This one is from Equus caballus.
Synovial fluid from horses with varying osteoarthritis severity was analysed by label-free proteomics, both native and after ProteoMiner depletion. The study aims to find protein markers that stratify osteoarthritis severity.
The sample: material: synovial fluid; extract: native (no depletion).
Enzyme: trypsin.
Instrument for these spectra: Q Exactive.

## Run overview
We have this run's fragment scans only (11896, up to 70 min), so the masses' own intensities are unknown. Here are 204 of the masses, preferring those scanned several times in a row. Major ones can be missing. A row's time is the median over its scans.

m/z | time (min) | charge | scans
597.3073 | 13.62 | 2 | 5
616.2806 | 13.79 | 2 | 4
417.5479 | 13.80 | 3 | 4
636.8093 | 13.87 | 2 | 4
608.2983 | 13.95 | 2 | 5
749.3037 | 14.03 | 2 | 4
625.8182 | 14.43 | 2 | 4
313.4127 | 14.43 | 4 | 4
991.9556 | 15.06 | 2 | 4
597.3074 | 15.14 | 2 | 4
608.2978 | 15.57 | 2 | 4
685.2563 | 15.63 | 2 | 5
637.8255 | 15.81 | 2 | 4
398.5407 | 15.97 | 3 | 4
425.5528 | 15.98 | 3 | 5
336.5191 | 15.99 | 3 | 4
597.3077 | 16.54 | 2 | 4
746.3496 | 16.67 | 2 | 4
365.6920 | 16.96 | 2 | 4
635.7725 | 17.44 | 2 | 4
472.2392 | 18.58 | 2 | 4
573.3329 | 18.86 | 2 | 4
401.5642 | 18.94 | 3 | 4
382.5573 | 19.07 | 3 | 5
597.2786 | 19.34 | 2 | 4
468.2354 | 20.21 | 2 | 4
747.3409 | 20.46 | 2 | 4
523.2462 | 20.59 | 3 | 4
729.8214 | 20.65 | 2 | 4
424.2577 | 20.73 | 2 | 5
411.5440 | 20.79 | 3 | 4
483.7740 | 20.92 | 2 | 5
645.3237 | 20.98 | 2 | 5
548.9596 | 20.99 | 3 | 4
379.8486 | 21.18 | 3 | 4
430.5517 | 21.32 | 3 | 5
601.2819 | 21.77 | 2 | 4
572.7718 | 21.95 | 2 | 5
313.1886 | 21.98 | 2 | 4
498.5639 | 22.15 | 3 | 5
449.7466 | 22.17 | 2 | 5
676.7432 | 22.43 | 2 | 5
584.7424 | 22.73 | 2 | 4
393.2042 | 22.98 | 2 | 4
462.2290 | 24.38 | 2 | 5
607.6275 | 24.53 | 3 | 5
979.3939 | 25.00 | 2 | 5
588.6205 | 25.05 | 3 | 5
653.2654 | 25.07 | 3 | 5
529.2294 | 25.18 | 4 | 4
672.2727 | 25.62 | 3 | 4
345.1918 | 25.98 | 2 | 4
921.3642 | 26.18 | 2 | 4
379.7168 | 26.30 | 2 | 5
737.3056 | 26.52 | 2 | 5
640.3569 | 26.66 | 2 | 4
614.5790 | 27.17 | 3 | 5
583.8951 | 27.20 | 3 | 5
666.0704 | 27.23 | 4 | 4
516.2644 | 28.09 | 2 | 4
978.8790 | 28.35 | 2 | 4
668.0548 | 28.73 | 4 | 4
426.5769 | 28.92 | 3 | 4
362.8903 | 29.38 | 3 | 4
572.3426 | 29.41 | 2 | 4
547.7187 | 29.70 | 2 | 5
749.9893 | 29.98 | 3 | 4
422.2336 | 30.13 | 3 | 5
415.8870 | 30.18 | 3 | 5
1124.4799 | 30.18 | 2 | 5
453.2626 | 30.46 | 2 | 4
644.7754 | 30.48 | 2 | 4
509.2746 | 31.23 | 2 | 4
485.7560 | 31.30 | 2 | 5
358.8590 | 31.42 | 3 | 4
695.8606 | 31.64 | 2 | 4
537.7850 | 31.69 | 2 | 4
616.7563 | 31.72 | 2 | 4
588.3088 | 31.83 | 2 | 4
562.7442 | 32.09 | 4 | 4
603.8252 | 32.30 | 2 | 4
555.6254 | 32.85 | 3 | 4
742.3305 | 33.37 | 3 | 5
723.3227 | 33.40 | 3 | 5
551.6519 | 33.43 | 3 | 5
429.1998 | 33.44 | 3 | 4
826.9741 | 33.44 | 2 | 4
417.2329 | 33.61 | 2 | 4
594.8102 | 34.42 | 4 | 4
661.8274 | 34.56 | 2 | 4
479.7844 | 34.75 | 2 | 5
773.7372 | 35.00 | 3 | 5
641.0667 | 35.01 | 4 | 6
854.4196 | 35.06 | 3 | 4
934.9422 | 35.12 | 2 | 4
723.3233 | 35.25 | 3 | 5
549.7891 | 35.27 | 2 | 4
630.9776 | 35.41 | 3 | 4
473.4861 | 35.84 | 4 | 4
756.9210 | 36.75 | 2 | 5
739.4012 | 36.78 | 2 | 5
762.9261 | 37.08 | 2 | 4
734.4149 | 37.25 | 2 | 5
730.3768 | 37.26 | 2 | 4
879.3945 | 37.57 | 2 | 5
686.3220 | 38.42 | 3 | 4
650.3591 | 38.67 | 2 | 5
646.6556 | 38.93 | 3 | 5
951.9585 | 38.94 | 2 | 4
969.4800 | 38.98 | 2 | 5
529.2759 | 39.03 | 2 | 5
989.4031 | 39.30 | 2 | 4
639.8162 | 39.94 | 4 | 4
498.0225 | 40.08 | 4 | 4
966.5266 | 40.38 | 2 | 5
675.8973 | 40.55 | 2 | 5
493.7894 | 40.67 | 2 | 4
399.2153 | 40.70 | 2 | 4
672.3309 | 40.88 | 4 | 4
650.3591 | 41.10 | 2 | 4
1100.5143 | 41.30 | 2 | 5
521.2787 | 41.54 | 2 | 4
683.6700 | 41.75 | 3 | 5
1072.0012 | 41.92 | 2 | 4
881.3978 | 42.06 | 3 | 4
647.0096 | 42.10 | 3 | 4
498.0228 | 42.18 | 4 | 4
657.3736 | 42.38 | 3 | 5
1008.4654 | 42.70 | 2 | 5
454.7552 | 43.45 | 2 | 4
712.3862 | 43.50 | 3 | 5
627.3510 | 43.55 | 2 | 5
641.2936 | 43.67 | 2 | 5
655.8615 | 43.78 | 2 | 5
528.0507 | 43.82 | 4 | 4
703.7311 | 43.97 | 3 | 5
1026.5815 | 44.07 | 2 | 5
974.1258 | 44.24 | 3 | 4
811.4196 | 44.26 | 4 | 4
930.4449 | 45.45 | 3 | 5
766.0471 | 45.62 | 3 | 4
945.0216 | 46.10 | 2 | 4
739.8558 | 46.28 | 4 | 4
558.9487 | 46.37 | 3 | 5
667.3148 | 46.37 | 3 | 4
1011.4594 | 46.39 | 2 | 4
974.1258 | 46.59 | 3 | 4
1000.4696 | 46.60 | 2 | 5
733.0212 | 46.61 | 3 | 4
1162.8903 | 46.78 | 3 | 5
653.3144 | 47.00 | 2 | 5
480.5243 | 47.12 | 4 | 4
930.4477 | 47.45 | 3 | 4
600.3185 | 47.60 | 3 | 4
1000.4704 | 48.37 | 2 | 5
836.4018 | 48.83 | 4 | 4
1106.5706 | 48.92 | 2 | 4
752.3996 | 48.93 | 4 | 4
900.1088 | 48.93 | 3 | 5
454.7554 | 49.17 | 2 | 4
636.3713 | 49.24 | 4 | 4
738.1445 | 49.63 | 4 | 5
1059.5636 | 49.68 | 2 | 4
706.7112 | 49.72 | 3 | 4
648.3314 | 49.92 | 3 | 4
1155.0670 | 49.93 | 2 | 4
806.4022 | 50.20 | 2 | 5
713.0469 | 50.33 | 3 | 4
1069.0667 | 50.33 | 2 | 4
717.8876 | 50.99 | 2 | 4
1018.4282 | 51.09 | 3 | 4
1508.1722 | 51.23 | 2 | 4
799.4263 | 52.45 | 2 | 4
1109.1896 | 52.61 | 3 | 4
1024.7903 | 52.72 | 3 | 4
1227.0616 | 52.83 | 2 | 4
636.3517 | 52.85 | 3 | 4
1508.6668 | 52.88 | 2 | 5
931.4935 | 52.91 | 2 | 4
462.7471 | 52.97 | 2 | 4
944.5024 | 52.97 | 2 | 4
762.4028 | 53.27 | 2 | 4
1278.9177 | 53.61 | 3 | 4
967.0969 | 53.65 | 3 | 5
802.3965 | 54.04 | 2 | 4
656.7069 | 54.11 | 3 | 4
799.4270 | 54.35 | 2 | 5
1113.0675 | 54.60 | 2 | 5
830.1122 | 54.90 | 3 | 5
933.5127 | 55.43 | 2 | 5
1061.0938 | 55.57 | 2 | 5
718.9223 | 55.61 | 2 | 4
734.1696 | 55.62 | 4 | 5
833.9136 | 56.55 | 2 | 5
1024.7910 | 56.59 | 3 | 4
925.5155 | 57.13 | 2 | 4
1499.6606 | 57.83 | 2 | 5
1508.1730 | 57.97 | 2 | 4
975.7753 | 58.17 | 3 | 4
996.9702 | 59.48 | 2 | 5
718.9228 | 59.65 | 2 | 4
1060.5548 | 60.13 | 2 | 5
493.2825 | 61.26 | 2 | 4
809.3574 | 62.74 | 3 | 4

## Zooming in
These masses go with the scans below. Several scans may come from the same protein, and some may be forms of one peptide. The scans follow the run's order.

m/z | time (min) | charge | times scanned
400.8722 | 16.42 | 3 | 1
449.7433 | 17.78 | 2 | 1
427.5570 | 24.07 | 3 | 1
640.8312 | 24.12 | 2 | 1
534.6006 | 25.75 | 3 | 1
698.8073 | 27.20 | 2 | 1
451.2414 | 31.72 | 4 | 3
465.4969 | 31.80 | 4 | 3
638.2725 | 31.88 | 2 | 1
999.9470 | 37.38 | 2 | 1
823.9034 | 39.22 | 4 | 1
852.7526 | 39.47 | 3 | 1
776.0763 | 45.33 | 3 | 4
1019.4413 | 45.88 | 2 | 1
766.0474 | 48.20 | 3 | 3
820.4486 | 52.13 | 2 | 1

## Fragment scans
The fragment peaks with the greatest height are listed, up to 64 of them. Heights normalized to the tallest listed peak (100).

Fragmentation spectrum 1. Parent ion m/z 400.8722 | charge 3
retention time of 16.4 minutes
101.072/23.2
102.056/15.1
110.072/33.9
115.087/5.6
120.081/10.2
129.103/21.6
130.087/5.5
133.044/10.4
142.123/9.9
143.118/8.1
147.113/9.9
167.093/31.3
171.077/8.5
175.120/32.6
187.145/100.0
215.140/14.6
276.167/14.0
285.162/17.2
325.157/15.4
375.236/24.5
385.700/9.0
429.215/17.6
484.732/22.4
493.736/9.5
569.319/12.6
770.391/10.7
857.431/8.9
Marked peaks: a2 at 187.145 | imm(H) at 110.072 | y1 at 175.120 | y3 at 375.236 | y8-18^2+ at 484.732 | y7^2+ at 429.215 | y4^2+ at 285.162 | imm(E) at 102.056 | b2 at 215.140 | y2 at 276.167 | y4 at 569.319 | y6 at 770.391 | y8^2+ at 493.736 | y6^2+ at 385.700 | y7 at 857.431
Top candidate: TLESSNH(cam)VTR
Est. probability: 90%
Close rivals: nothing close
Source protein: Alpha-2-macroglobulin (A2M, F6RI47)

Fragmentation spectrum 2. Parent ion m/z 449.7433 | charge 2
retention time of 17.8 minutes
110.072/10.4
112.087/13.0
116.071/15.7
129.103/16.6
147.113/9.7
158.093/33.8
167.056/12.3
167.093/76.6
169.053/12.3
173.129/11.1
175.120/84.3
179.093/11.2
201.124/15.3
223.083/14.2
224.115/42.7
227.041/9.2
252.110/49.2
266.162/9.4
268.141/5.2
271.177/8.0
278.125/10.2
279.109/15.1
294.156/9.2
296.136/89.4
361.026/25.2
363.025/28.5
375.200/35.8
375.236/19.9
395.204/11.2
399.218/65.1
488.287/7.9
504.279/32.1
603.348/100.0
Marked peaks: y5 at 603.348 | b2 at 296.136 | y1 at 175.120 | y6^2+ at 399.218 | y1-17 at 158.093 | y4 at 504.279 | y3 at 375.236 | internal SL at 201.124 | imm(R-17) at 112.087 | b3 at 395.204 | internal SL-28 at 173.129 | imm(H) at 110.072 | b2-18 at 278.125 | internal H(cam)V-28 at 266.162 | internal H(cam)V at 294.156 | y2-17 at 271.177 | a2 at 268.141
Top candidate: TH(cam)VESLR
Est. probability: 85%
Close rivals: nothing close
Source protein: Apolipoprotein A-I (APOA1, A0A9L0RR06)

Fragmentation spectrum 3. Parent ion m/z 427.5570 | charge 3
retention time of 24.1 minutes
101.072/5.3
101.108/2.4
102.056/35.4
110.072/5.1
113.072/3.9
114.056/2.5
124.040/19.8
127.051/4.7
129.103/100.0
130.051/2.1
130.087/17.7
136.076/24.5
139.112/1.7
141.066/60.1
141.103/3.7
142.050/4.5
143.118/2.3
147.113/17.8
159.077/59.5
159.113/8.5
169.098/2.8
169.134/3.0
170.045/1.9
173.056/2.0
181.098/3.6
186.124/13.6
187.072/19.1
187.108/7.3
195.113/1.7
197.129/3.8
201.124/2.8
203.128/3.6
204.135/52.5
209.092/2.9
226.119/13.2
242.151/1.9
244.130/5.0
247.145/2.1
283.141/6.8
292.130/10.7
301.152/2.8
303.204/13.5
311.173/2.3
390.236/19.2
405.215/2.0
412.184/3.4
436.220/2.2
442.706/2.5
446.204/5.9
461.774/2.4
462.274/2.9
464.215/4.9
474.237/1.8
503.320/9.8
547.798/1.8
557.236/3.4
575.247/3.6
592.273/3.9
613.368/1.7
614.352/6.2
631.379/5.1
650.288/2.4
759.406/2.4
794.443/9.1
Marked peaks: y1-18 at 129.103 | a2 at 159.077 | y2 at 204.135 | imm(E) at 102.056 | imm(Y) at 136.076 | y4 at 390.236 | b2 at 187.072 | y1 at 147.113 | y1-17 at 130.087 | y2-18 at 186.124 | y3 at 303.204 | internal YQ at 292.130 | y5 at 503.320 | y7 at 794.443 | y2-17 at 187.108 | y6-17 at 614.352 | imm(Q) at 101.072 | y6 at 631.379 | internal DK at 244.130 | internal GDKY at 464.215 | internal LS at 201.124 | internal GDK at 301.152 | y8^2+ at 461.774 | imm(K) at 101.108 | internal YQL at 405.215 | internal GD at 173.056 | internal QL at 242.151 | y10^2+ at 547.798 | y6-18 at 613.368
Top candidate: GEGDKYQLSVGK
Est. probability: 99%
Close rivals: nothing close
Source protein: Fibrinogen beta chain (FGB, F6PH38)

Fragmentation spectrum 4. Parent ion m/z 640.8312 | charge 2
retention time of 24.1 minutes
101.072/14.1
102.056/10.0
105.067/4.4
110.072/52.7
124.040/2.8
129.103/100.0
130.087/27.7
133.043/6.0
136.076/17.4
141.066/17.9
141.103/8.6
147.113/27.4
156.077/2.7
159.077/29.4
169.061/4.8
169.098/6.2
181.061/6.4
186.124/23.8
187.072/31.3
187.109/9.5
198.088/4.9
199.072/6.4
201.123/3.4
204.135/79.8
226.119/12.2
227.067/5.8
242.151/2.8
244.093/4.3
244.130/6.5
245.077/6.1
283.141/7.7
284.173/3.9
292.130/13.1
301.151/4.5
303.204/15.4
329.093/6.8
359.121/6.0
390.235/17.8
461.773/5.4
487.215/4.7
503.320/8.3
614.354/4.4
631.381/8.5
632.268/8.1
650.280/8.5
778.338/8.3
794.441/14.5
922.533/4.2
The same neutral mass as scan 3, at another charge and at about the same time. Shared peaks include scan 3's y1, y2, y3, y4, y5, y6, y7 and y8^2+.
Marked peaks: y1-18 at 129.103 | y2 at 204.135 | b2 at 187.072 | a2 at 159.077 | y1-17 at 130.087 | y1 at 147.113 | y2-18 at 186.124 | y4 at 390.235 | imm(Y) at 136.076 | y3 at 303.204 | y7 at 794.441 | imm(Q) at 101.072 | internal YQ at 292.130 | imm(E) at 102.056 | y2-17 at 187.109 | y6 at 631.381 | b6 at 650.280 | b7 at 778.338 | y5 at 503.320 | b6-18 at 632.268 | internal DK at 244.130 | b4 at 359.121 | y8^2+ at 461.773 | b2-18 at 169.061 | b5 at 487.215 | internal GDK at 301.151 | y6-17 at 614.354 | b3 at 244.093 | y8 at 922.533 | internal LS at 201.123 | internal QL at 242.151
Top candidate: GEGDKYQLSVGK
Est. probability: 99%
Close rivals: nothing close
Source protein: Fibrinogen beta chain (FGB, F6PH38)

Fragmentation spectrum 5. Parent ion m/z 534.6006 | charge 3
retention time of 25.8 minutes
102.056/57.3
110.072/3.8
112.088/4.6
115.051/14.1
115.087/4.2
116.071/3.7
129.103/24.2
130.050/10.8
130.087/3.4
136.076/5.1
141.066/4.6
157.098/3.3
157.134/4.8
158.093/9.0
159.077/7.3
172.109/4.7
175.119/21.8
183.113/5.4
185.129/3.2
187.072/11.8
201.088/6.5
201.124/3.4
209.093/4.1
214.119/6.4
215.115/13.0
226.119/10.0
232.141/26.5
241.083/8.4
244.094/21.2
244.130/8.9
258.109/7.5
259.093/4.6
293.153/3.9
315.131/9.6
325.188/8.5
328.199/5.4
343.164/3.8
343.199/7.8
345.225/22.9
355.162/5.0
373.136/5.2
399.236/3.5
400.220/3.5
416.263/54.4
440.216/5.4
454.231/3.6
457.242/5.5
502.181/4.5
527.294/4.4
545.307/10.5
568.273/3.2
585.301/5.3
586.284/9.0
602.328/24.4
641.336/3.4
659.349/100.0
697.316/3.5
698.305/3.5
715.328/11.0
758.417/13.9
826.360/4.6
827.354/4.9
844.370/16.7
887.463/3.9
Marked peaks: y7 at 659.349 | imm(E) at 102.056 | y4 at 416.263 | y2 at 232.141 | y6 at 602.328 | internal VG-28 at 129.103 | y3 at 345.225 | y1 at 175.119 | internal NE at 244.094 | b7 at 844.370 | internal GG at 115.051 | y8 at 758.417 | y2-17 at 215.115 | internal GE at 187.072 | b6 at 715.328 | y5 at 545.307 | b2-18 at 226.119 | internal GGEA at 315.131 | y1-17 at 158.093 | b5 at 586.284 | b2 at 244.130 | b3-18 at 325.188 | internal EE-18 at 241.083 | b3 at 343.199 | internal GEA at 258.109 | internal GE-28 at 159.077 | internal EA at 201.088 | internal VN at 214.119 | b4 at 457.242 | y3-17 at 328.199 | b4-17 at 440.216 | y6-17 at 585.301 | internal NEE at 373.136 | internal AL-28 at 157.134 | imm(R-17) at 112.088 | b7-18 at 826.360 | internal EE at 259.093 | internal NEEE at 502.181 | y5-18 at 527.294 | y9 at 887.463 | y6-17^2+ at 293.153 | internal VNE at 343.164 | y4-17 at 399.236 | b6-17 at 698.305 | b6-18 at 697.316 | y7-18 at 641.336 | internal VG at 157.098 | internal AL at 185.129 | b5-18 at 568.273
Top candidate: DKVNEEEVGGEALGR
Est. probability: 98%
Close rivals: nothing close
Source protein: Hemoglobin subunit beta (HBB, P02062) (or a close relative)

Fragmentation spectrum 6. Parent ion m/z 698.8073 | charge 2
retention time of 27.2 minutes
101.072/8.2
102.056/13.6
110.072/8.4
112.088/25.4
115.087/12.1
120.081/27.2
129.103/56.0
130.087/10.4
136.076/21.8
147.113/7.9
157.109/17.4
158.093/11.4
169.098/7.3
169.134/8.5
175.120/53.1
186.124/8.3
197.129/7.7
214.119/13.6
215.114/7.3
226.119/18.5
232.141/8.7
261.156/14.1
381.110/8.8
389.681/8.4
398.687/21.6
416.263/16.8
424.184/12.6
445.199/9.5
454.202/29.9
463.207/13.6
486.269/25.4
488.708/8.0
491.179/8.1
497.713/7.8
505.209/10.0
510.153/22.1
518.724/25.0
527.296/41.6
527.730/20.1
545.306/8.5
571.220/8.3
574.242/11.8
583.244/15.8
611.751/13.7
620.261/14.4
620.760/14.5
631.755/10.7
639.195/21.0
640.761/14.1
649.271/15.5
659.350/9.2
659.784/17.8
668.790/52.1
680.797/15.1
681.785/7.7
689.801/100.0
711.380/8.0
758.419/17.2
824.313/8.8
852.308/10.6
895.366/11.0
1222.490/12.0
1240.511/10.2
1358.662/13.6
Against scan 5, this peptide measures about 205.18 Da lighter. Recurring here: that scan's y1, y2, y4, y5, y7 and y8. Moved by the same mass: scan 5's b5 to 381.110 (b3 here), b6 to 510.153 (b4 here), b7 to 639.195 (b5 here).
Marked peaks: parent-18^2+ at 689.801 | y1 at 175.120 | y5-18 at 527.296 | imm(R-17) at 112.088 | b4 at 510.153 | b5 at 639.195 | y1-18 at 157.109 | y8 at 758.419 | y4 at 416.263 | y11-18^2+ at 583.244 | y12^2+ at 649.271 | y12-17^2+ at 640.761 | b2 at 214.119 | imm(E) at 102.056 | b12 at 1222.490 | y1-17 at 158.093 | b8 at 852.308 | y7 at 659.350 | a8 at 824.313 | b3 at 381.110 | y2 at 232.141 | y5 at 545.306 | a2 at 186.124 | y2-17 at 215.114
Top candidate: VNEEEVGGEALGR plus a calcium ion in place of two protons (+37.947 Da), site not determined
Est. probability: 90%
Close rivals: nothing close
Source protein: Hemoglobin subunit beta (HBB, P02062) (or a close relative)

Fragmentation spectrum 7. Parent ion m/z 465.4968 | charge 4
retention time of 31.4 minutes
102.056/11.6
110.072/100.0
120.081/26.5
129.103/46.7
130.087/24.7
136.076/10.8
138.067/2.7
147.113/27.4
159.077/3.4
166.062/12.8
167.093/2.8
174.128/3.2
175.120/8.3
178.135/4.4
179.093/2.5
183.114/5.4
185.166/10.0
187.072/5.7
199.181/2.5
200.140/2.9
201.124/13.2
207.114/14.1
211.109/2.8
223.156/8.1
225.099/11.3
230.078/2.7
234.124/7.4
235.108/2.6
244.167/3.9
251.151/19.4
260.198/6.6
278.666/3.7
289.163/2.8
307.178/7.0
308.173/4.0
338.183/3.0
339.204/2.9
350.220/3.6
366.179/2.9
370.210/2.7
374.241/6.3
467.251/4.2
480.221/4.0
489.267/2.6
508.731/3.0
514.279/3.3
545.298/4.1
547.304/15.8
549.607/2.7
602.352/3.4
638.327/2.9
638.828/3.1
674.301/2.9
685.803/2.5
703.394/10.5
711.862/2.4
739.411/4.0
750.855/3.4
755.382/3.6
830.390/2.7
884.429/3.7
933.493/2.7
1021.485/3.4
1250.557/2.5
Marked peaks: imm(H) at 110.072 | y1-18 at 129.103 | y1 at 147.113 | imm(F) at 120.081 | y1-17 at 130.087 | internal LH at 251.151 | internal SF-28 at 207.114 | imm(E) at 102.056 | internal HS at 225.099 | a2 at 185.166 | internal LH-28 at 223.156 | y2 at 260.198 | y3 at 374.241 | internal GE at 187.072 | y7^2+ at 467.251 | y9^2+ at 545.298 | y6 at 739.411 | internal EGVH(cam) at 480.221 | y13^2+ at 755.382 | b3 at 350.220 | y5 at 602.352 | internal GE-28 at 159.077 | y11^2+ isotope at 638.828 | internal LHS at 338.183 | y11^2+ at 638.327 | internal HLD at 366.179 | y6^2+ at 370.210 | y14^3+ at 549.607 | y7 at 933.493 | internal DN at 230.078 | y4 at 489.267 | internal SF at 235.108 | y12^2+ at 711.862
Top candidate: VLHSFGEGVH(cam)HLDNLK
Est. probability: 90%
Close rivals: nothing close
Source protein: Hemoglobin subunit beta (HBB, P02062) (or a close relative)

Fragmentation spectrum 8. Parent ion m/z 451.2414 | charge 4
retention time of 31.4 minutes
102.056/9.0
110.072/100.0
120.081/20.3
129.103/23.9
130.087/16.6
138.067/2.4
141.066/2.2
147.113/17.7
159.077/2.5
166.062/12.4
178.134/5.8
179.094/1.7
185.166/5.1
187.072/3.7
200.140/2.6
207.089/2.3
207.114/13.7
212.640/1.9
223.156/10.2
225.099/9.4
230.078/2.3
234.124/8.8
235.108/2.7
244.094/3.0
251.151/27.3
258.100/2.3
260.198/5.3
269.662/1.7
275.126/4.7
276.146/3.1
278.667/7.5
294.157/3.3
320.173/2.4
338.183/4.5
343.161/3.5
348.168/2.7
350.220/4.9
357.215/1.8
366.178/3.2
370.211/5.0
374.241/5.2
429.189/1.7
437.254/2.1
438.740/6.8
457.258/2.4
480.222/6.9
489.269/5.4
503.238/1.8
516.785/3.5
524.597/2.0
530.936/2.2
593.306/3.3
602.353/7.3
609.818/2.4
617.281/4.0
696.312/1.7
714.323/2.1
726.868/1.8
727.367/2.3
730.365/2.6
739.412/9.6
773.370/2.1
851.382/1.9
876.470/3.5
Relative to scan 7, this peptide measures about 57.02 Da lighter. Shared peaks include that scan's b3, y1, y2, y3, y4, y5, y6 and y6^2+. Moved by the same mass, divided by the ion's charge: scan 7's y7 to 876.470, y7^2+ to 438.740, y9^2+ to 516.785, y11^2+ to 609.818, y13^2+ to 726.868.
Marked peaks: imm(H) at 110.072 | internal LH at 251.151 | y1-18 at 129.103 | imm(F) at 120.081 | y1 at 147.113 | y1-17 at 130.087 | internal SF-28 at 207.114 | internal LH-28 at 223.156 | y6 at 739.412 | internal HS at 225.099 | imm(E) at 102.056 | y5 at 602.353 | internal HLDN at 480.222 | y7^2+ at 438.740 | y4 at 489.269 | y2 at 260.198 | y3 at 374.241 | a2 at 185.166 | y6^2+ at 370.211 | b3 at 350.220 | internal HH at 275.126 | internal LHS at 338.183 | internal GE at 187.072 | internal LDN at 343.161 | y9^2+ at 516.785 | y7 at 876.470 | internal GVH at 294.157 | internal HLD at 366.178 | internal GEG at 244.094 | internal SF at 235.108 | internal GE-28 at 159.077 | internal LHS-18 at 320.173 | y11^2+ at 609.818 | internal DN at 230.078 | internal HS-18 at 207.089 | y13^2+ isotope at 727.367 | b4 at 437.254 | y13^2+ at 726.868 | internal HHLD at 503.238 | y3-17 at 357.215 | internal HSFG at 429.189
Top candidate: VLHSFGEGVHHLDNLK
Est. probability: 99%
Close rivals: nothing close
Source protein: Hemoglobin subunit beta (HBB, P02062) (or a close relative)

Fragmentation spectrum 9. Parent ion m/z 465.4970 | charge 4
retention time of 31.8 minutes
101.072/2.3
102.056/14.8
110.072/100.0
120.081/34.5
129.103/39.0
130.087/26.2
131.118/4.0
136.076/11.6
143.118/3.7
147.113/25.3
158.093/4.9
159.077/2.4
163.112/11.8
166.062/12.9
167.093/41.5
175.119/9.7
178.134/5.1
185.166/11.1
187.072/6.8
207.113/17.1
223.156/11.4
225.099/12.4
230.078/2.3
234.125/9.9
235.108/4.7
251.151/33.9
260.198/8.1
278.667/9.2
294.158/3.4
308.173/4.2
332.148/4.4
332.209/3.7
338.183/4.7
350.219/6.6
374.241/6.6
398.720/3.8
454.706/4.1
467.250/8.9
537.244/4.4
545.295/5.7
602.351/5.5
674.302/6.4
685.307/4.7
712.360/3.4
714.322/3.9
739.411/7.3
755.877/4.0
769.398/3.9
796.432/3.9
The same precursor as scan 7 and at about the same time. A modification may sit on another residue here, which would move the fragments between the two sites. Recurring here: that scan's b3, y1, y2, y3, y5, y7^2+ and y9^2+.
Marked peaks: imm(H) at 110.072 | y1-18 at 129.103 | imm(F) at 120.081 | internal LH at 251.151 | y1-17 at 130.087 | y1 at 147.113 | internal SF-28 at 207.113 | imm(E) at 102.056 | internal HS at 225.099 | internal LH-28 at 223.156 | a2 at 185.166 | y7^2+ at 467.250 | y2 at 260.198 | internal GE at 187.072 | b3 at 350.219 | y3 at 374.241 | y9^2+ at 545.295 | y5 at 602.351 | internal LHS at 338.183 | internal SF at 235.108 | internal HH(cam) at 332.148 | internal H(cam)LDN at 537.244 | internal H(cam)L at 308.173 | y6 at 796.432 | y6^2+ at 398.720 | b3-18 at 332.209 | internal GVH at 294.158 | internal GE-28 at 159.077 | internal DN at 230.078
Top candidate: VLHSFGEGVHH(cam)LDNLK
Est. probability: 60%
Close rivals: VLHSFGEGVH(cam)HLDNLK (15%)
The fragments leave the site open.
Source protein: Hemoglobin subunit beta (HBB, P02062) (or a close relative), if the peptide is right

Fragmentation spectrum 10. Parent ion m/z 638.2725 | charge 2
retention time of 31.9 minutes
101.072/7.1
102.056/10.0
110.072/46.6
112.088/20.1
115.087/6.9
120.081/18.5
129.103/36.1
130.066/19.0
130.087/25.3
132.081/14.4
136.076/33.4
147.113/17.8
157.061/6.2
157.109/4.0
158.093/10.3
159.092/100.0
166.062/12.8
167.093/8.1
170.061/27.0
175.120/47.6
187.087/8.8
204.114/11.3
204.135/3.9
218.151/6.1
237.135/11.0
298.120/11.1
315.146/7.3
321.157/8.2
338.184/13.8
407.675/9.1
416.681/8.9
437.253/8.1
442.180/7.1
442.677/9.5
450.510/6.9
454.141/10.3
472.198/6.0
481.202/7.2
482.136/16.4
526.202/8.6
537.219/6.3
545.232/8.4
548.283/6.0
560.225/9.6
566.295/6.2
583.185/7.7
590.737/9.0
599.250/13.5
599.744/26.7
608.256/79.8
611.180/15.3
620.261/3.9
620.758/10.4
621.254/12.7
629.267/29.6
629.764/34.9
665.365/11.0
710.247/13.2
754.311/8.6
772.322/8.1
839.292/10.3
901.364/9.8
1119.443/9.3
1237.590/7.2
Marked peaks: imm(W) at 159.092 | y1 at 175.120 | parent-17^2+ at 629.764 | imm(Y) at 136.076 | parent-18^2+ at 629.267 | imm(R-17) at 112.088 | b3 at 482.136 | b4 at 611.180 | y2 at 338.184 | b5 at 710.247 | b2-17 at 298.120 | y5 at 665.365 | a3 at 454.141 | y1-17 at 158.093 | b6 at 839.292 | imm(E) at 102.056 | y8^2+ at 545.232 | y2-17 at 321.157 | y3 at 437.253 | a4 at 583.185 | b2 at 315.146 | y7^2+ at 481.202 | imm(Q) at 101.072 | y4 at 566.295 | y7-18^2+ at 472.198 | y4-18 at 548.283 | y1-18 at 157.109
Top candidate: WQEEVEVYR with a calcium ion in place of two protons (+37.947 Da); the site is not settled
Est. probability: 90%
Close rivals: nothing close
Source protein: Apolipoprotein A-I (APOA1, A0A9L0RR06)

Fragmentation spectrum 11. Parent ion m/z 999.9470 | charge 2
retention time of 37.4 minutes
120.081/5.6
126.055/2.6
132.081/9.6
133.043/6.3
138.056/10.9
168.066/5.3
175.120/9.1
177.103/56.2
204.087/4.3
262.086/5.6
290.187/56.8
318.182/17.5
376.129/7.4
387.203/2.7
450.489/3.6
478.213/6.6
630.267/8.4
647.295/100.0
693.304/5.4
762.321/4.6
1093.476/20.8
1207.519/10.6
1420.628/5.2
Marked peaks: y5 at 647.295 | a2 at 290.187 | a1 at 177.103 | y9 at 1093.476 | b2 at 318.182 | y10 at 1207.519 | y1 at 175.120 | y5-17 at 630.267 | internal NTC(cam) at 376.129 | b3 at 478.213 | imm(C(cam)) at 133.043 | imm(F) at 120.081 | internal C(cam)T at 262.086 | b6 at 693.304 | y13 at 1420.628 | y6 at 762.321
Top candidate: (cam)-FLC(cam)TGGVNPYADPNTC(cam)R
Est. probability: 75%
Close rivals: nothing close
Source protein: Complement factor B (CFB, A0A3Q2IDD2), if the peptide is right

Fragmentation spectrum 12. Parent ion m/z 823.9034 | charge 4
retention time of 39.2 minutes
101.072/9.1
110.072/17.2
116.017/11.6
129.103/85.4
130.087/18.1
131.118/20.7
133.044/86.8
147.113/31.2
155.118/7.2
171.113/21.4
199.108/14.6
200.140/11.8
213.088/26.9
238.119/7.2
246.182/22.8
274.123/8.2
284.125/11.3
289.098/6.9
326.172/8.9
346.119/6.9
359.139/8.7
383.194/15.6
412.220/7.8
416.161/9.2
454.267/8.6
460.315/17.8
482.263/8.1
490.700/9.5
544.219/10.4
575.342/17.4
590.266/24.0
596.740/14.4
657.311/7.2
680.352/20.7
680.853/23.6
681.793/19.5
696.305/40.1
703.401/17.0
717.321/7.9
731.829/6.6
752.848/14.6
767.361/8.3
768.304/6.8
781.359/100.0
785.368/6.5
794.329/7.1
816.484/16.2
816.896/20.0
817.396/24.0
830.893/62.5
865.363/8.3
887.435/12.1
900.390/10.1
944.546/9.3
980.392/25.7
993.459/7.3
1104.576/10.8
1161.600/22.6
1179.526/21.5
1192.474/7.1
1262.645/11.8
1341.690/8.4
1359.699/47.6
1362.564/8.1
Marked peaks: b16^2+ at 781.359 | imm(C(cam)) at 133.044 | y1-18 at 129.103 | b17^2+ at 830.893 | y12 at 1359.699 | b14^2+ at 696.305 | y1 at 147.113 | internal PD at 213.088 | b12^2+ at 590.266 | y12^2+ isotope at 680.853 | y2 at 246.182 | y10 at 1161.600 | b12 at 1179.526 | internal LG at 171.113 | y12^2+ at 680.352 | y1-17 at 130.087 | y4 at 460.315 | y5 at 575.342 | imm(H) at 110.072 | y6 at 703.401 | y7 at 816.484 | internal PDLG at 383.194 | internal PT at 199.108 | b15^2+ at 752.848 | b18^2+ at 887.435 | y11 at 1262.645 | b2 at 200.140 | internal APD at 284.125 | y9 at 1104.576 | internal PTGC(cam)Q at 544.219 | y8 at 944.546 | internal C(cam)PTG at 416.161 | imm(Q) at 101.072 | internal PDL at 326.172 | internal C(cam)PT at 359.139 | y12-18 at 1341.690 | internal LC(cam) at 274.123 | internal PDLGV at 482.263 | b4 at 412.220 | b10 at 993.459 | internal C(cam)Q at 289.098 | internal GC(cam)Q at 346.119
Top candidate: KAPDAGGC(cam)VHADPDLGVLC(cam)PTGC(cam)QLQDTLVK
Est. probability: 99%
Close rivals: nothing close
Source protein: Fibrinogen beta chain (FGB, F6PH38)

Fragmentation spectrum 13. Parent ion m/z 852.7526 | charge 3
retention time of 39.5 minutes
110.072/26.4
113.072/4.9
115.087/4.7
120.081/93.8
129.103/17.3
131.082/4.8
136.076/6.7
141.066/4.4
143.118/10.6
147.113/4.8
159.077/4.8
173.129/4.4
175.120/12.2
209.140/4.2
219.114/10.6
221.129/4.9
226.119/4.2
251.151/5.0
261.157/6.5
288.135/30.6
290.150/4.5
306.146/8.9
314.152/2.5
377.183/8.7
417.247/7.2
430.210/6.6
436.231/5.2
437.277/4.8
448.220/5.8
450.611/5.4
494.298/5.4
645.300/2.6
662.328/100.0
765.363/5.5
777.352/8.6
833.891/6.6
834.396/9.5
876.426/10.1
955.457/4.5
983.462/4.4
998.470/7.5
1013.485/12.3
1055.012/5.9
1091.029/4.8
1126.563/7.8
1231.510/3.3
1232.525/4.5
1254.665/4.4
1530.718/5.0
Marked peaks: y5 at 662.328 | imm(F) at 120.081 | b3-18 at 288.135 | imm(H) at 110.072 | y8 at 1013.485 | y1 at 175.120 | internal FA at 219.114 | y7 at 876.426 | y13^2+ isotope at 834.396 | b3 at 306.146 | b4 at 377.183 | y6 at 777.352 | y9 at 1126.563 | y16^2+ at 998.470 | b5-18 at 430.210 | y13^2+ at 833.891 | y17^2+ at 1055.012 | b5 at 448.220 | y12^2+ at 765.363 | y3 at 436.231 | internal LH at 251.151 | b2 at 159.077 | a2 at 131.082 | internal FAA at 290.150 | y10 at 1254.665 | b2-18 at 141.066 | y5-17 at 645.300
Top candidate: GTFAALSELHC(cam)DKLHVDPENFR
Est. probability: 99%
Close rivals: nothing close
Source protein: Hemoglobin subunit beta (HBB, P02062) (or a close relative)

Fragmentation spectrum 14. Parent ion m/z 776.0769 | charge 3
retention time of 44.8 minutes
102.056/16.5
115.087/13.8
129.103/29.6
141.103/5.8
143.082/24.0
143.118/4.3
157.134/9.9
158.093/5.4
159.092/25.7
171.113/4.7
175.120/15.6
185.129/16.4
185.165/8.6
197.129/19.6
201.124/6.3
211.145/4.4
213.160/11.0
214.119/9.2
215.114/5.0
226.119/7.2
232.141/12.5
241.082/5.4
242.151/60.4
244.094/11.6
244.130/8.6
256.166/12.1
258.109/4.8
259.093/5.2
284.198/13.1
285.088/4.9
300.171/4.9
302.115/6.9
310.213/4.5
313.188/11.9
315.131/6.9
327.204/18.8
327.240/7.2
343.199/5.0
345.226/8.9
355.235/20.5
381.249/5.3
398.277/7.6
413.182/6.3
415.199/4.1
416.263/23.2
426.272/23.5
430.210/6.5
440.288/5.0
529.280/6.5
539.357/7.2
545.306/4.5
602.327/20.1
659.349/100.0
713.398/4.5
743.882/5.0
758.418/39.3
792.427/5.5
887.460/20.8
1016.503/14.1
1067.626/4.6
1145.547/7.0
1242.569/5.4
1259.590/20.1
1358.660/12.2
Compared with scan 5, the neutral mass is about 724.43 Da heavier. The peaks in common include scan 5's y2, y3, y4, y5, y6, y7, y8 and y9. Moved by the same mass: scan 5's b3 to 1067.626 (b10 here).
Marked peaks: y7 at 659.349 | b3 at 242.151 | y8 at 758.418 | imm(W) at 159.092 | b2 at 143.082 | b5 at 426.272 | y4 at 416.263 | y9 at 887.460 | b4 at 355.235 | y6 at 602.327 | y12 at 1259.590 | imm(E) at 102.056 | internal LA at 185.129 | y1 at 175.120 | y10 at 1016.503 | a2 at 115.087 | internal AVL at 284.198 | y2 at 232.141 | y13 at 1358.660 | internal NE at 244.094 | internal VL at 213.160 | internal LA-28 at 157.134 | internal VN at 214.119 | y3 at 345.226 | internal VL-28 at 185.165 | internal DK at 244.130 | a5 at 398.277 | b6 at 539.357 | a4 at 327.240 | y11 at 1145.547 | internal WD at 302.115 | internal GGEA at 315.131 | internal WDKV at 529.280 | internal WDK at 430.210 | y1-17 at 158.093 | y12-17 at 1242.569 | internal EE-18 at 241.082 | internal EE at 259.093 | y14^2+ at 743.882 | internal DKV at 343.199 | y2-17 at 215.114 | internal LW at 300.171 | internal GEA at 258.109 | internal AV at 171.113 | b10 at 1067.626 | y5 at 545.306 | internal AV-28 at 143.118 | internal LWD at 415.199
Top candidate: AAVLALWDKVNEEEVGGEALGR
Est. probability: 99%
Close rivals: nothing close
Source protein: Hemoglobin subunit beta (HBB, P02062) (or a close relative)

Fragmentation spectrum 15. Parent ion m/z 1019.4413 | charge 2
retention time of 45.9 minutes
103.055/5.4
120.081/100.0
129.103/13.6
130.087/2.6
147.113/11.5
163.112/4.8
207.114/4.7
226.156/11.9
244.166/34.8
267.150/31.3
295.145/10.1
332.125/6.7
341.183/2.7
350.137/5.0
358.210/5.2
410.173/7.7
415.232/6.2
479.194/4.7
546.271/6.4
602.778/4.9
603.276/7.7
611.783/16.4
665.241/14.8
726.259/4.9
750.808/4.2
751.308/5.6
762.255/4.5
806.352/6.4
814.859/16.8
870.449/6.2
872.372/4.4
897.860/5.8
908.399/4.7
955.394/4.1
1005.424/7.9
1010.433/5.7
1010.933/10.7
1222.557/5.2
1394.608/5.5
Marked peaks: no assignments
Top candidate: no peptide assigned

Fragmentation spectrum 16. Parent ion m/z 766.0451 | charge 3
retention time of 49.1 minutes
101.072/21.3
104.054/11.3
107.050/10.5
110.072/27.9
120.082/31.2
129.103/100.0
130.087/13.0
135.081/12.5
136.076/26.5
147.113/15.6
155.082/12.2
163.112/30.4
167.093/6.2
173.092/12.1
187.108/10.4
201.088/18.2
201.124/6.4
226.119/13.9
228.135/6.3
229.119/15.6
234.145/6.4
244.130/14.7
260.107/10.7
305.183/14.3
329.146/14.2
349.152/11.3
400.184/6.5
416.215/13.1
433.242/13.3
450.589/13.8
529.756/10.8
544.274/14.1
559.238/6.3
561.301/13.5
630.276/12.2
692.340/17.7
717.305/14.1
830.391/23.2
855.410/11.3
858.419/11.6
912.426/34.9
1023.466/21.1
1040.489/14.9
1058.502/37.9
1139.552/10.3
Marked peaks: y1-18 at 129.103 | b10 at 1058.502 | y8 at 912.426 | imm(Y) at 136.076 | b8 at 830.391 | imm(Q) at 101.072 | y9-17 at 1023.466 | b2 at 201.088 | y6 at 692.340 | y1 at 147.113 | internal LD at 229.119 | y9 at 1040.489 | internal DK at 244.130 | y3 at 305.183 | b7 at 717.305 | y5-17 at 544.274 | y5 at 561.301 | y4 at 433.242 | y4-17 at 416.215 | y1-17 at 130.087 | b6 at 630.276 | a2 at 173.092 | imm(M) at 104.054 | internal QGY at 349.152 | y7 at 855.410 | b10^2+ at 529.756 | internal MQ at 260.107 | y10 at 1139.552 | y2 at 234.145 | internal SL at 201.124 | internal VQ at 228.135 | b5 at 559.238
Top candidate: AEDKDASLLDVVQGYMQQASK
Est. probability: 99%
Close rivals: nothing close
Source protein: Apolipoprotein C-III (APOC3, P0DN28)

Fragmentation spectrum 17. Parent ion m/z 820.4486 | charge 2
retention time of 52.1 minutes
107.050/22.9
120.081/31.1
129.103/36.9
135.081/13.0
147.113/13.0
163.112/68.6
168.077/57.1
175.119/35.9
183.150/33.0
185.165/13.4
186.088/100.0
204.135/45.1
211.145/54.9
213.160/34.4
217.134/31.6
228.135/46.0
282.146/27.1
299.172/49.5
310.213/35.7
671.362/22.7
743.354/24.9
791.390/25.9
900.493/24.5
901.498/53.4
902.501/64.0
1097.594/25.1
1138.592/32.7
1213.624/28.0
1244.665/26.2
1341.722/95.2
Marked peaks: b2 at 186.088 | y12 at 1341.722 | b2-18 at 168.077 | internal IP at 211.145 | b3 at 299.172 | internal QV at 228.135 | y2 at 204.135 | y1-18 at 129.103 | internal VL at 213.160 | internal IP-28 at 183.150 | imm(F) at 120.081 | b3-17 at 282.146 | y11 at 1244.665 | y10 at 1097.594 | y12^2+ at 671.362 | internal VL-28 at 185.165 | y1 at 147.113
Top candidate: QGIPFFGQVLLVDGK with a sodium ion in place of a proton (+21.982 Da) (unlocalised)
Est. probability: 40%
Close rivals: nothing close
Source protein: Alpha-2-macroglobulin (A2M, F6RI47), if the peptide is right

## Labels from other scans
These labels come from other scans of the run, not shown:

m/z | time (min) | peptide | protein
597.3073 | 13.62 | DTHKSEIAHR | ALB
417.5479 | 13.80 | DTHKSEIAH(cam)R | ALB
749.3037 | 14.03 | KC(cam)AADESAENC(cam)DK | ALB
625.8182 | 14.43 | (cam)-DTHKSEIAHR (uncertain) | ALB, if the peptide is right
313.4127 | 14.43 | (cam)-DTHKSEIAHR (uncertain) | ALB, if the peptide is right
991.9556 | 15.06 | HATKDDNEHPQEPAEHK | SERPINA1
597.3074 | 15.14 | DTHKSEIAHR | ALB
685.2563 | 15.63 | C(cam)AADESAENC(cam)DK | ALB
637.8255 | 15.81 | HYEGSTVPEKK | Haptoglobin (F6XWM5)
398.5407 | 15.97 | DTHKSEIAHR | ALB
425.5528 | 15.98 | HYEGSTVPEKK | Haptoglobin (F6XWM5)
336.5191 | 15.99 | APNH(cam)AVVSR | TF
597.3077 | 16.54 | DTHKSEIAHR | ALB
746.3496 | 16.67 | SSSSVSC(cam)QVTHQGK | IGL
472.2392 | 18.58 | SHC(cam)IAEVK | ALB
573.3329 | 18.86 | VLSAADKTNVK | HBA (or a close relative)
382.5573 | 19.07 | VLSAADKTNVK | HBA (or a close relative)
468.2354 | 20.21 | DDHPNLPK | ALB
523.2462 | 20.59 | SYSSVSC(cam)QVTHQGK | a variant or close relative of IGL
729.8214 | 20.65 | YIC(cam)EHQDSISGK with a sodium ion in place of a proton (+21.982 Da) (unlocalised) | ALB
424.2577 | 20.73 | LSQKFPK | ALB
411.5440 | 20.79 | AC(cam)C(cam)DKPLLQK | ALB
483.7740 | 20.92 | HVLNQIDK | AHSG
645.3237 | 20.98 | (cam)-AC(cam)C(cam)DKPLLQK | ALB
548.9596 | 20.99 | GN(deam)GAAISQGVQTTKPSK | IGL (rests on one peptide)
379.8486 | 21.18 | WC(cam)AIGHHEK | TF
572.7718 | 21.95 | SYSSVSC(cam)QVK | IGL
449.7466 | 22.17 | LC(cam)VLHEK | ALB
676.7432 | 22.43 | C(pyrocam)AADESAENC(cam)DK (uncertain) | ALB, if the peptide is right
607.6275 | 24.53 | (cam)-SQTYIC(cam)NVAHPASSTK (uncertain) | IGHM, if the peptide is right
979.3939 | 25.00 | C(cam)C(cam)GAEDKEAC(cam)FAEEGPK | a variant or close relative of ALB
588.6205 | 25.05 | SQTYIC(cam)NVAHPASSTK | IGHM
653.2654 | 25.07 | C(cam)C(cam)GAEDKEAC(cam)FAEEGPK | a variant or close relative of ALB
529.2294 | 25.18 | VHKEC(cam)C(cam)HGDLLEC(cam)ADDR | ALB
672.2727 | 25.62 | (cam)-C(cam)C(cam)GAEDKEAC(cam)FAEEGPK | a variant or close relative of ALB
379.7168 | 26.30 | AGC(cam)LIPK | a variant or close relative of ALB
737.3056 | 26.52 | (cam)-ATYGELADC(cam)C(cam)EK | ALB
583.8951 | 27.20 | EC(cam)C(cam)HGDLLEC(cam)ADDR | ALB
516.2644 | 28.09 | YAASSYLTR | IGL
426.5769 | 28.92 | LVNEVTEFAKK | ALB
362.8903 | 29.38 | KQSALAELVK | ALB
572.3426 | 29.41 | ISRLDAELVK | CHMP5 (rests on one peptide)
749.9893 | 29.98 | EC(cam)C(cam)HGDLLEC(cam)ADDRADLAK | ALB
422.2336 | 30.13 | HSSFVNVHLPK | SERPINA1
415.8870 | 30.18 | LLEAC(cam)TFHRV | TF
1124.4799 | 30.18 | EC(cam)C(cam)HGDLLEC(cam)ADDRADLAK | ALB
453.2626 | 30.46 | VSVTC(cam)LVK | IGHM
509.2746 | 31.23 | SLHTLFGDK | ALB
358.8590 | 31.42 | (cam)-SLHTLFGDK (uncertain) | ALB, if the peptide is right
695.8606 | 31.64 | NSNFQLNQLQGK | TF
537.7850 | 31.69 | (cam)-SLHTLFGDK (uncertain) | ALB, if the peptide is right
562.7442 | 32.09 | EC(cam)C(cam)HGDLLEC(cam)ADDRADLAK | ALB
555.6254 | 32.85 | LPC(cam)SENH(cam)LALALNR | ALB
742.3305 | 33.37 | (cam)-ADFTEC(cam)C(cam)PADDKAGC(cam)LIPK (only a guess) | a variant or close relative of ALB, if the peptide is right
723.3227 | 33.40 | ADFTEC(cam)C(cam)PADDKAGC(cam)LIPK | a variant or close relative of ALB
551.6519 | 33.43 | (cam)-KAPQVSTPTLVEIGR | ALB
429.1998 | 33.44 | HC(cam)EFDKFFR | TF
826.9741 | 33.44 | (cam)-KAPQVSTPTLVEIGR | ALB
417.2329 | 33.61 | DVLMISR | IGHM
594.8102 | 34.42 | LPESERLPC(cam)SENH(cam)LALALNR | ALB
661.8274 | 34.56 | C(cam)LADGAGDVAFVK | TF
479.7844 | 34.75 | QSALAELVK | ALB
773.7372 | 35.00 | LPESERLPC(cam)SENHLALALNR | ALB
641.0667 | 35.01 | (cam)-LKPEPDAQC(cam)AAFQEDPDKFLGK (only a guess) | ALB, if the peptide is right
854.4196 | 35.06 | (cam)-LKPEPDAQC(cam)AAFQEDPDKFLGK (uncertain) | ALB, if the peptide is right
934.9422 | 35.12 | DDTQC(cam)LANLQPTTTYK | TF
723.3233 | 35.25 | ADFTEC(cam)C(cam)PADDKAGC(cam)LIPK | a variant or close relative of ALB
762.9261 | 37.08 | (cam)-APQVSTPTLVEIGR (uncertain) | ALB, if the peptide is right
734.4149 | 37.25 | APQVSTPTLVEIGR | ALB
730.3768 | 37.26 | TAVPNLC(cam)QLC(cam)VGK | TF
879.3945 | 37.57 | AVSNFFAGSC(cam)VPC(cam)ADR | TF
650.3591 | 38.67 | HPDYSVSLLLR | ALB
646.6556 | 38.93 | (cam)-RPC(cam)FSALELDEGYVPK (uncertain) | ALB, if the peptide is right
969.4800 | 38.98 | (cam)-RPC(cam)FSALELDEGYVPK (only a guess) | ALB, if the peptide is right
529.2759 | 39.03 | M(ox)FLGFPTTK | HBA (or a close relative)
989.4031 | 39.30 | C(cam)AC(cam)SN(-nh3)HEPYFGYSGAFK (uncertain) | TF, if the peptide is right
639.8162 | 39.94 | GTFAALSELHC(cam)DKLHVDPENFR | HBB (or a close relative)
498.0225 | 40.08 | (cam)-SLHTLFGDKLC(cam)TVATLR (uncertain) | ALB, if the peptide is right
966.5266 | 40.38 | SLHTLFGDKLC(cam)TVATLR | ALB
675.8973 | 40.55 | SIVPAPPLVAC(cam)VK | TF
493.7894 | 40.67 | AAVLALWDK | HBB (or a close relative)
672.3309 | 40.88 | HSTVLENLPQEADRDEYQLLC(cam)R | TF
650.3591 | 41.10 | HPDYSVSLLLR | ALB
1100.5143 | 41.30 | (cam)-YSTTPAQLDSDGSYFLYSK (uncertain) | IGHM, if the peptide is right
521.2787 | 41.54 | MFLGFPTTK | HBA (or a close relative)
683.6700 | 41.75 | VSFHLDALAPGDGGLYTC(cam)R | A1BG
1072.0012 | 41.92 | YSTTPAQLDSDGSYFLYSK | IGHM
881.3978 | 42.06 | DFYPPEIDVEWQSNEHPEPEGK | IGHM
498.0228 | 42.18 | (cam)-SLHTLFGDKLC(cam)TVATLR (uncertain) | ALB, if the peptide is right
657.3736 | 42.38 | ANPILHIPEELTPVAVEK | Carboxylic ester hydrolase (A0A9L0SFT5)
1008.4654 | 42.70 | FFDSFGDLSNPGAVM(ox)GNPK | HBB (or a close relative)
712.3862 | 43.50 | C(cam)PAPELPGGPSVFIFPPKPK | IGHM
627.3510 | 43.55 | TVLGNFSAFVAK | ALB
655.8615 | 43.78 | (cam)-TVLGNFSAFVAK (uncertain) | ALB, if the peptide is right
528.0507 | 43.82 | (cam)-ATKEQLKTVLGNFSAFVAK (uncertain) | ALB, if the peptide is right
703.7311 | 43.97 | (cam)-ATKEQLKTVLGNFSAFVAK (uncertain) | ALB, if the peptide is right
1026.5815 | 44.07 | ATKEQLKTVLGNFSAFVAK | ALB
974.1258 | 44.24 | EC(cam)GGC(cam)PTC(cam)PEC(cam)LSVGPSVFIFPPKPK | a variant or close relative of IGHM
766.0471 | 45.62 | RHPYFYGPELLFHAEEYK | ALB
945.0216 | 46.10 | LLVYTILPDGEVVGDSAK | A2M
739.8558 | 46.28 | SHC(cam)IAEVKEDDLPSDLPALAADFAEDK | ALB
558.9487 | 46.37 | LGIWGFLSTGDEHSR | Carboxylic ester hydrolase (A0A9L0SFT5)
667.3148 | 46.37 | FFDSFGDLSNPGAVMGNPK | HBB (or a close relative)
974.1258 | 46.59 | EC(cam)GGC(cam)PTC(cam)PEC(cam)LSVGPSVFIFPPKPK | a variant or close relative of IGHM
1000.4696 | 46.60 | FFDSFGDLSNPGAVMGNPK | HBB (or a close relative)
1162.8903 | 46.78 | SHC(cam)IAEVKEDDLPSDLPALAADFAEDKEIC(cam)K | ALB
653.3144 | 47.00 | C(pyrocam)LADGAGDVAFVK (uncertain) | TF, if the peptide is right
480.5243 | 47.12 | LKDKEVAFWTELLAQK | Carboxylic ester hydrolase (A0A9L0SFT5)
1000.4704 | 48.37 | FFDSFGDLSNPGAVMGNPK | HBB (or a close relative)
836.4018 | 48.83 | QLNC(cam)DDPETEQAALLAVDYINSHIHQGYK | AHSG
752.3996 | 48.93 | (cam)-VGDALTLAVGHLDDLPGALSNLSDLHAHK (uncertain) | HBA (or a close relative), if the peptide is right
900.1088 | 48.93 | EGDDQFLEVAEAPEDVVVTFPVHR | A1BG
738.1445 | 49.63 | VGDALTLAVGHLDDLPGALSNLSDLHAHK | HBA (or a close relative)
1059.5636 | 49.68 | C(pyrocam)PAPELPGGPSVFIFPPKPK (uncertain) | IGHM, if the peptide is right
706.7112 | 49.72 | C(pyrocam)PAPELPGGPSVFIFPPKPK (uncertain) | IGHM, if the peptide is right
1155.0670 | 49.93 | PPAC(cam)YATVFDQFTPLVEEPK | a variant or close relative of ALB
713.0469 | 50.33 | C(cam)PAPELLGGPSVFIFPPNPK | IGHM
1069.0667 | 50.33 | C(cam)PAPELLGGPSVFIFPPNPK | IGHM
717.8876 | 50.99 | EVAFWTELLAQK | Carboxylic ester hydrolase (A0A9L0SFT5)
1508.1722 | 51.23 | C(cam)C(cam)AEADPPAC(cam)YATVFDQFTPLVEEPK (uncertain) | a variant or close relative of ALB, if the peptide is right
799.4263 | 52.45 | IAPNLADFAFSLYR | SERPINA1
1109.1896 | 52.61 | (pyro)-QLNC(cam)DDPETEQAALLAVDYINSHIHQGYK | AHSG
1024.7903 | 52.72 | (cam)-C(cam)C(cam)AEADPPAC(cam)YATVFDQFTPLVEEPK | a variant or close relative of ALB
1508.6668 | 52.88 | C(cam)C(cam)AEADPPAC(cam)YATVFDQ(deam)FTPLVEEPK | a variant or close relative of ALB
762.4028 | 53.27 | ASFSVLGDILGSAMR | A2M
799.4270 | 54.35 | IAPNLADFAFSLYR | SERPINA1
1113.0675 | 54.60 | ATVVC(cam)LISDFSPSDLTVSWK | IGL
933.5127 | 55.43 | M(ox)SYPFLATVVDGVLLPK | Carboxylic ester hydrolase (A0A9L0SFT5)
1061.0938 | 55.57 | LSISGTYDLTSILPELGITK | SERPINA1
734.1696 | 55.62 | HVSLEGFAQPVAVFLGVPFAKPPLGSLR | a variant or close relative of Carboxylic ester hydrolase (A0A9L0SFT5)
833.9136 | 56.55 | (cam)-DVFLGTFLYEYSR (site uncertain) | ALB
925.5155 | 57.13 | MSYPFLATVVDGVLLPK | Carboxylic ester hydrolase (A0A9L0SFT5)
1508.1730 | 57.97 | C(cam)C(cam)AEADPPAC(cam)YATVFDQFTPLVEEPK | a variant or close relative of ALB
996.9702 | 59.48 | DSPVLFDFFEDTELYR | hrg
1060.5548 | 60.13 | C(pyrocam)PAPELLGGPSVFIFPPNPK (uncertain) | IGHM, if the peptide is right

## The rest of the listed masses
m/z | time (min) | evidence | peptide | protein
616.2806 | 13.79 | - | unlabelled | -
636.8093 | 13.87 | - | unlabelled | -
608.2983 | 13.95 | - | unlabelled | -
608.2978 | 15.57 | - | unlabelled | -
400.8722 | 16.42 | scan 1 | TLESSNH(cam)VTR | A2M
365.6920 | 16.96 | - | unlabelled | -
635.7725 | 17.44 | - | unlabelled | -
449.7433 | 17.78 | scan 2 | TH(cam)VESLR | APOA1
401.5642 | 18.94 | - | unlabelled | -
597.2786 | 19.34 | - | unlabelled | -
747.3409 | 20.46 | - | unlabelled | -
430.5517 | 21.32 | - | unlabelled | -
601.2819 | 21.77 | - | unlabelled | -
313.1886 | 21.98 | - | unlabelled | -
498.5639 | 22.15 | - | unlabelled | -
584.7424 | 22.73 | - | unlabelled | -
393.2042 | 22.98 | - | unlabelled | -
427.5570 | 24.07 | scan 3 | GEGDKYQLSVGK | FGB
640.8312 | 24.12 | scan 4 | GEGDKYQLSVGK | FGB
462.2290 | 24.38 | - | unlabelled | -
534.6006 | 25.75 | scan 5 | DKVNEEEVGGEALGR | HBB (or a close relative)
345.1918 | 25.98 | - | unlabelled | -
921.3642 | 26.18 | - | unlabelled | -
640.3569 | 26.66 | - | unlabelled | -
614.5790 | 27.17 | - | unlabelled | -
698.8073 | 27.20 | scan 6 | VNEEEVGGEALGR with a calcium ion in place of two protons (+37.947 Da) (unlocalised) | HBB (or a close relative)
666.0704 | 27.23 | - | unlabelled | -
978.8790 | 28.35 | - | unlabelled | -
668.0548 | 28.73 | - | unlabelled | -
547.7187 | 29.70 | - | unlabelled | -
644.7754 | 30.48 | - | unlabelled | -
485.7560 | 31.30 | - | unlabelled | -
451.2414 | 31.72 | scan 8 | VLHSFGEGVHHLDNLK | HBB (or a close relative)
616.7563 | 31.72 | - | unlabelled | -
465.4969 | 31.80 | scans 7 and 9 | VLHSFGEGVH(cam)HLDNLK | HBB (or a close relative)
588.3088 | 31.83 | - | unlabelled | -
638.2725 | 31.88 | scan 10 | WQEEVEVYR plus a calcium ion in place of two protons (+37.947 Da), site not determined | APOA1
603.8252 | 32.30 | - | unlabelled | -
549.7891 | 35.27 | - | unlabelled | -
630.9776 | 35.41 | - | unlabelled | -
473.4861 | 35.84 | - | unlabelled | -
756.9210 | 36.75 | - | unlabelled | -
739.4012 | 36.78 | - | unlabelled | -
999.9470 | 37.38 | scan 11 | (cam)-FLC(cam)TGGVNPYADPNTC(cam)R (uncertain) | CFB, if the peptide is right
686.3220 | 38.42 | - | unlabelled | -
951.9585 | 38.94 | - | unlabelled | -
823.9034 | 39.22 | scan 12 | KAPDAGGC(cam)VHADPDLGVLC(cam)PTGC(cam)QLQDTLVK | FGB
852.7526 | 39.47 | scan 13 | GTFAALSELHC(cam)DKLHVDPENFR | HBB (or a close relative)
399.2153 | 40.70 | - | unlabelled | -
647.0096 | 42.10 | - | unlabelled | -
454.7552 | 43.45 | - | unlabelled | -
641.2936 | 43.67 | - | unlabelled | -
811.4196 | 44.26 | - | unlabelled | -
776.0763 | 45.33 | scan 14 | AAVLALWDKVNEEEVGGEALGR | HBB (or a close relative)
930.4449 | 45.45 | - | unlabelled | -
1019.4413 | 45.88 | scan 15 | unlabelled | -
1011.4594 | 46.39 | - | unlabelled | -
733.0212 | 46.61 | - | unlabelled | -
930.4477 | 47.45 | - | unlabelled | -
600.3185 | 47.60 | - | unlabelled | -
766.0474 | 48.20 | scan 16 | AEDKDASLLDVVQGYMQQASK | APOC3
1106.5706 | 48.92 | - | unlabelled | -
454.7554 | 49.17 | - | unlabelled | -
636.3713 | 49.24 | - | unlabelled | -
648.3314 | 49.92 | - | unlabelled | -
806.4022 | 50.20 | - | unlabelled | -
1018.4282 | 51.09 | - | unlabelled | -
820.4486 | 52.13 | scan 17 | QGIPFFGQVLLVDGK + a sodium ion in place of a proton (+21.982 Da) (site open) (only a guess) | A2M, if the peptide is right
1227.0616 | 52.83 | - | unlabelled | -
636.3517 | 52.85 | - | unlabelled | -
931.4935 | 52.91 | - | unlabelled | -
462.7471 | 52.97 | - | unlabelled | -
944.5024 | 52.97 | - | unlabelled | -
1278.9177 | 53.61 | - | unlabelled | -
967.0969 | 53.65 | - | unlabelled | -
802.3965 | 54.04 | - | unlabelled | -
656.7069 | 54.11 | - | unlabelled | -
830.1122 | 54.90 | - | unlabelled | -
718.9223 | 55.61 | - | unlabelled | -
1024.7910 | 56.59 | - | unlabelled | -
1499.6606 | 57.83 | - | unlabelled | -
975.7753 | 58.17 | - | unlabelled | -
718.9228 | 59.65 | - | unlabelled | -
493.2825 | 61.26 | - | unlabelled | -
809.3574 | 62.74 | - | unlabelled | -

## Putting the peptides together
- Scans 2 and 10: 2 peptides of Apolipoprotein A-I (APOA1, A0A9L0RR06). These scans cover residues 131-139 and 162-168 of its 251 residues.
- Scans 3, 4 and 12: 2 peptides of Fibrinogen beta chain (FGB, F6PH38). These scans cover residues 92-122 and 367-378 of its 495 residues.
- Scans 5, 6, 7, 8, 13 and 14: 5 peptides of Hemoglobin subunit beta (HBB, P02062). These scans cover residues 9-30 and 67-104 of its 146 residues. Scan 9 may belong here too.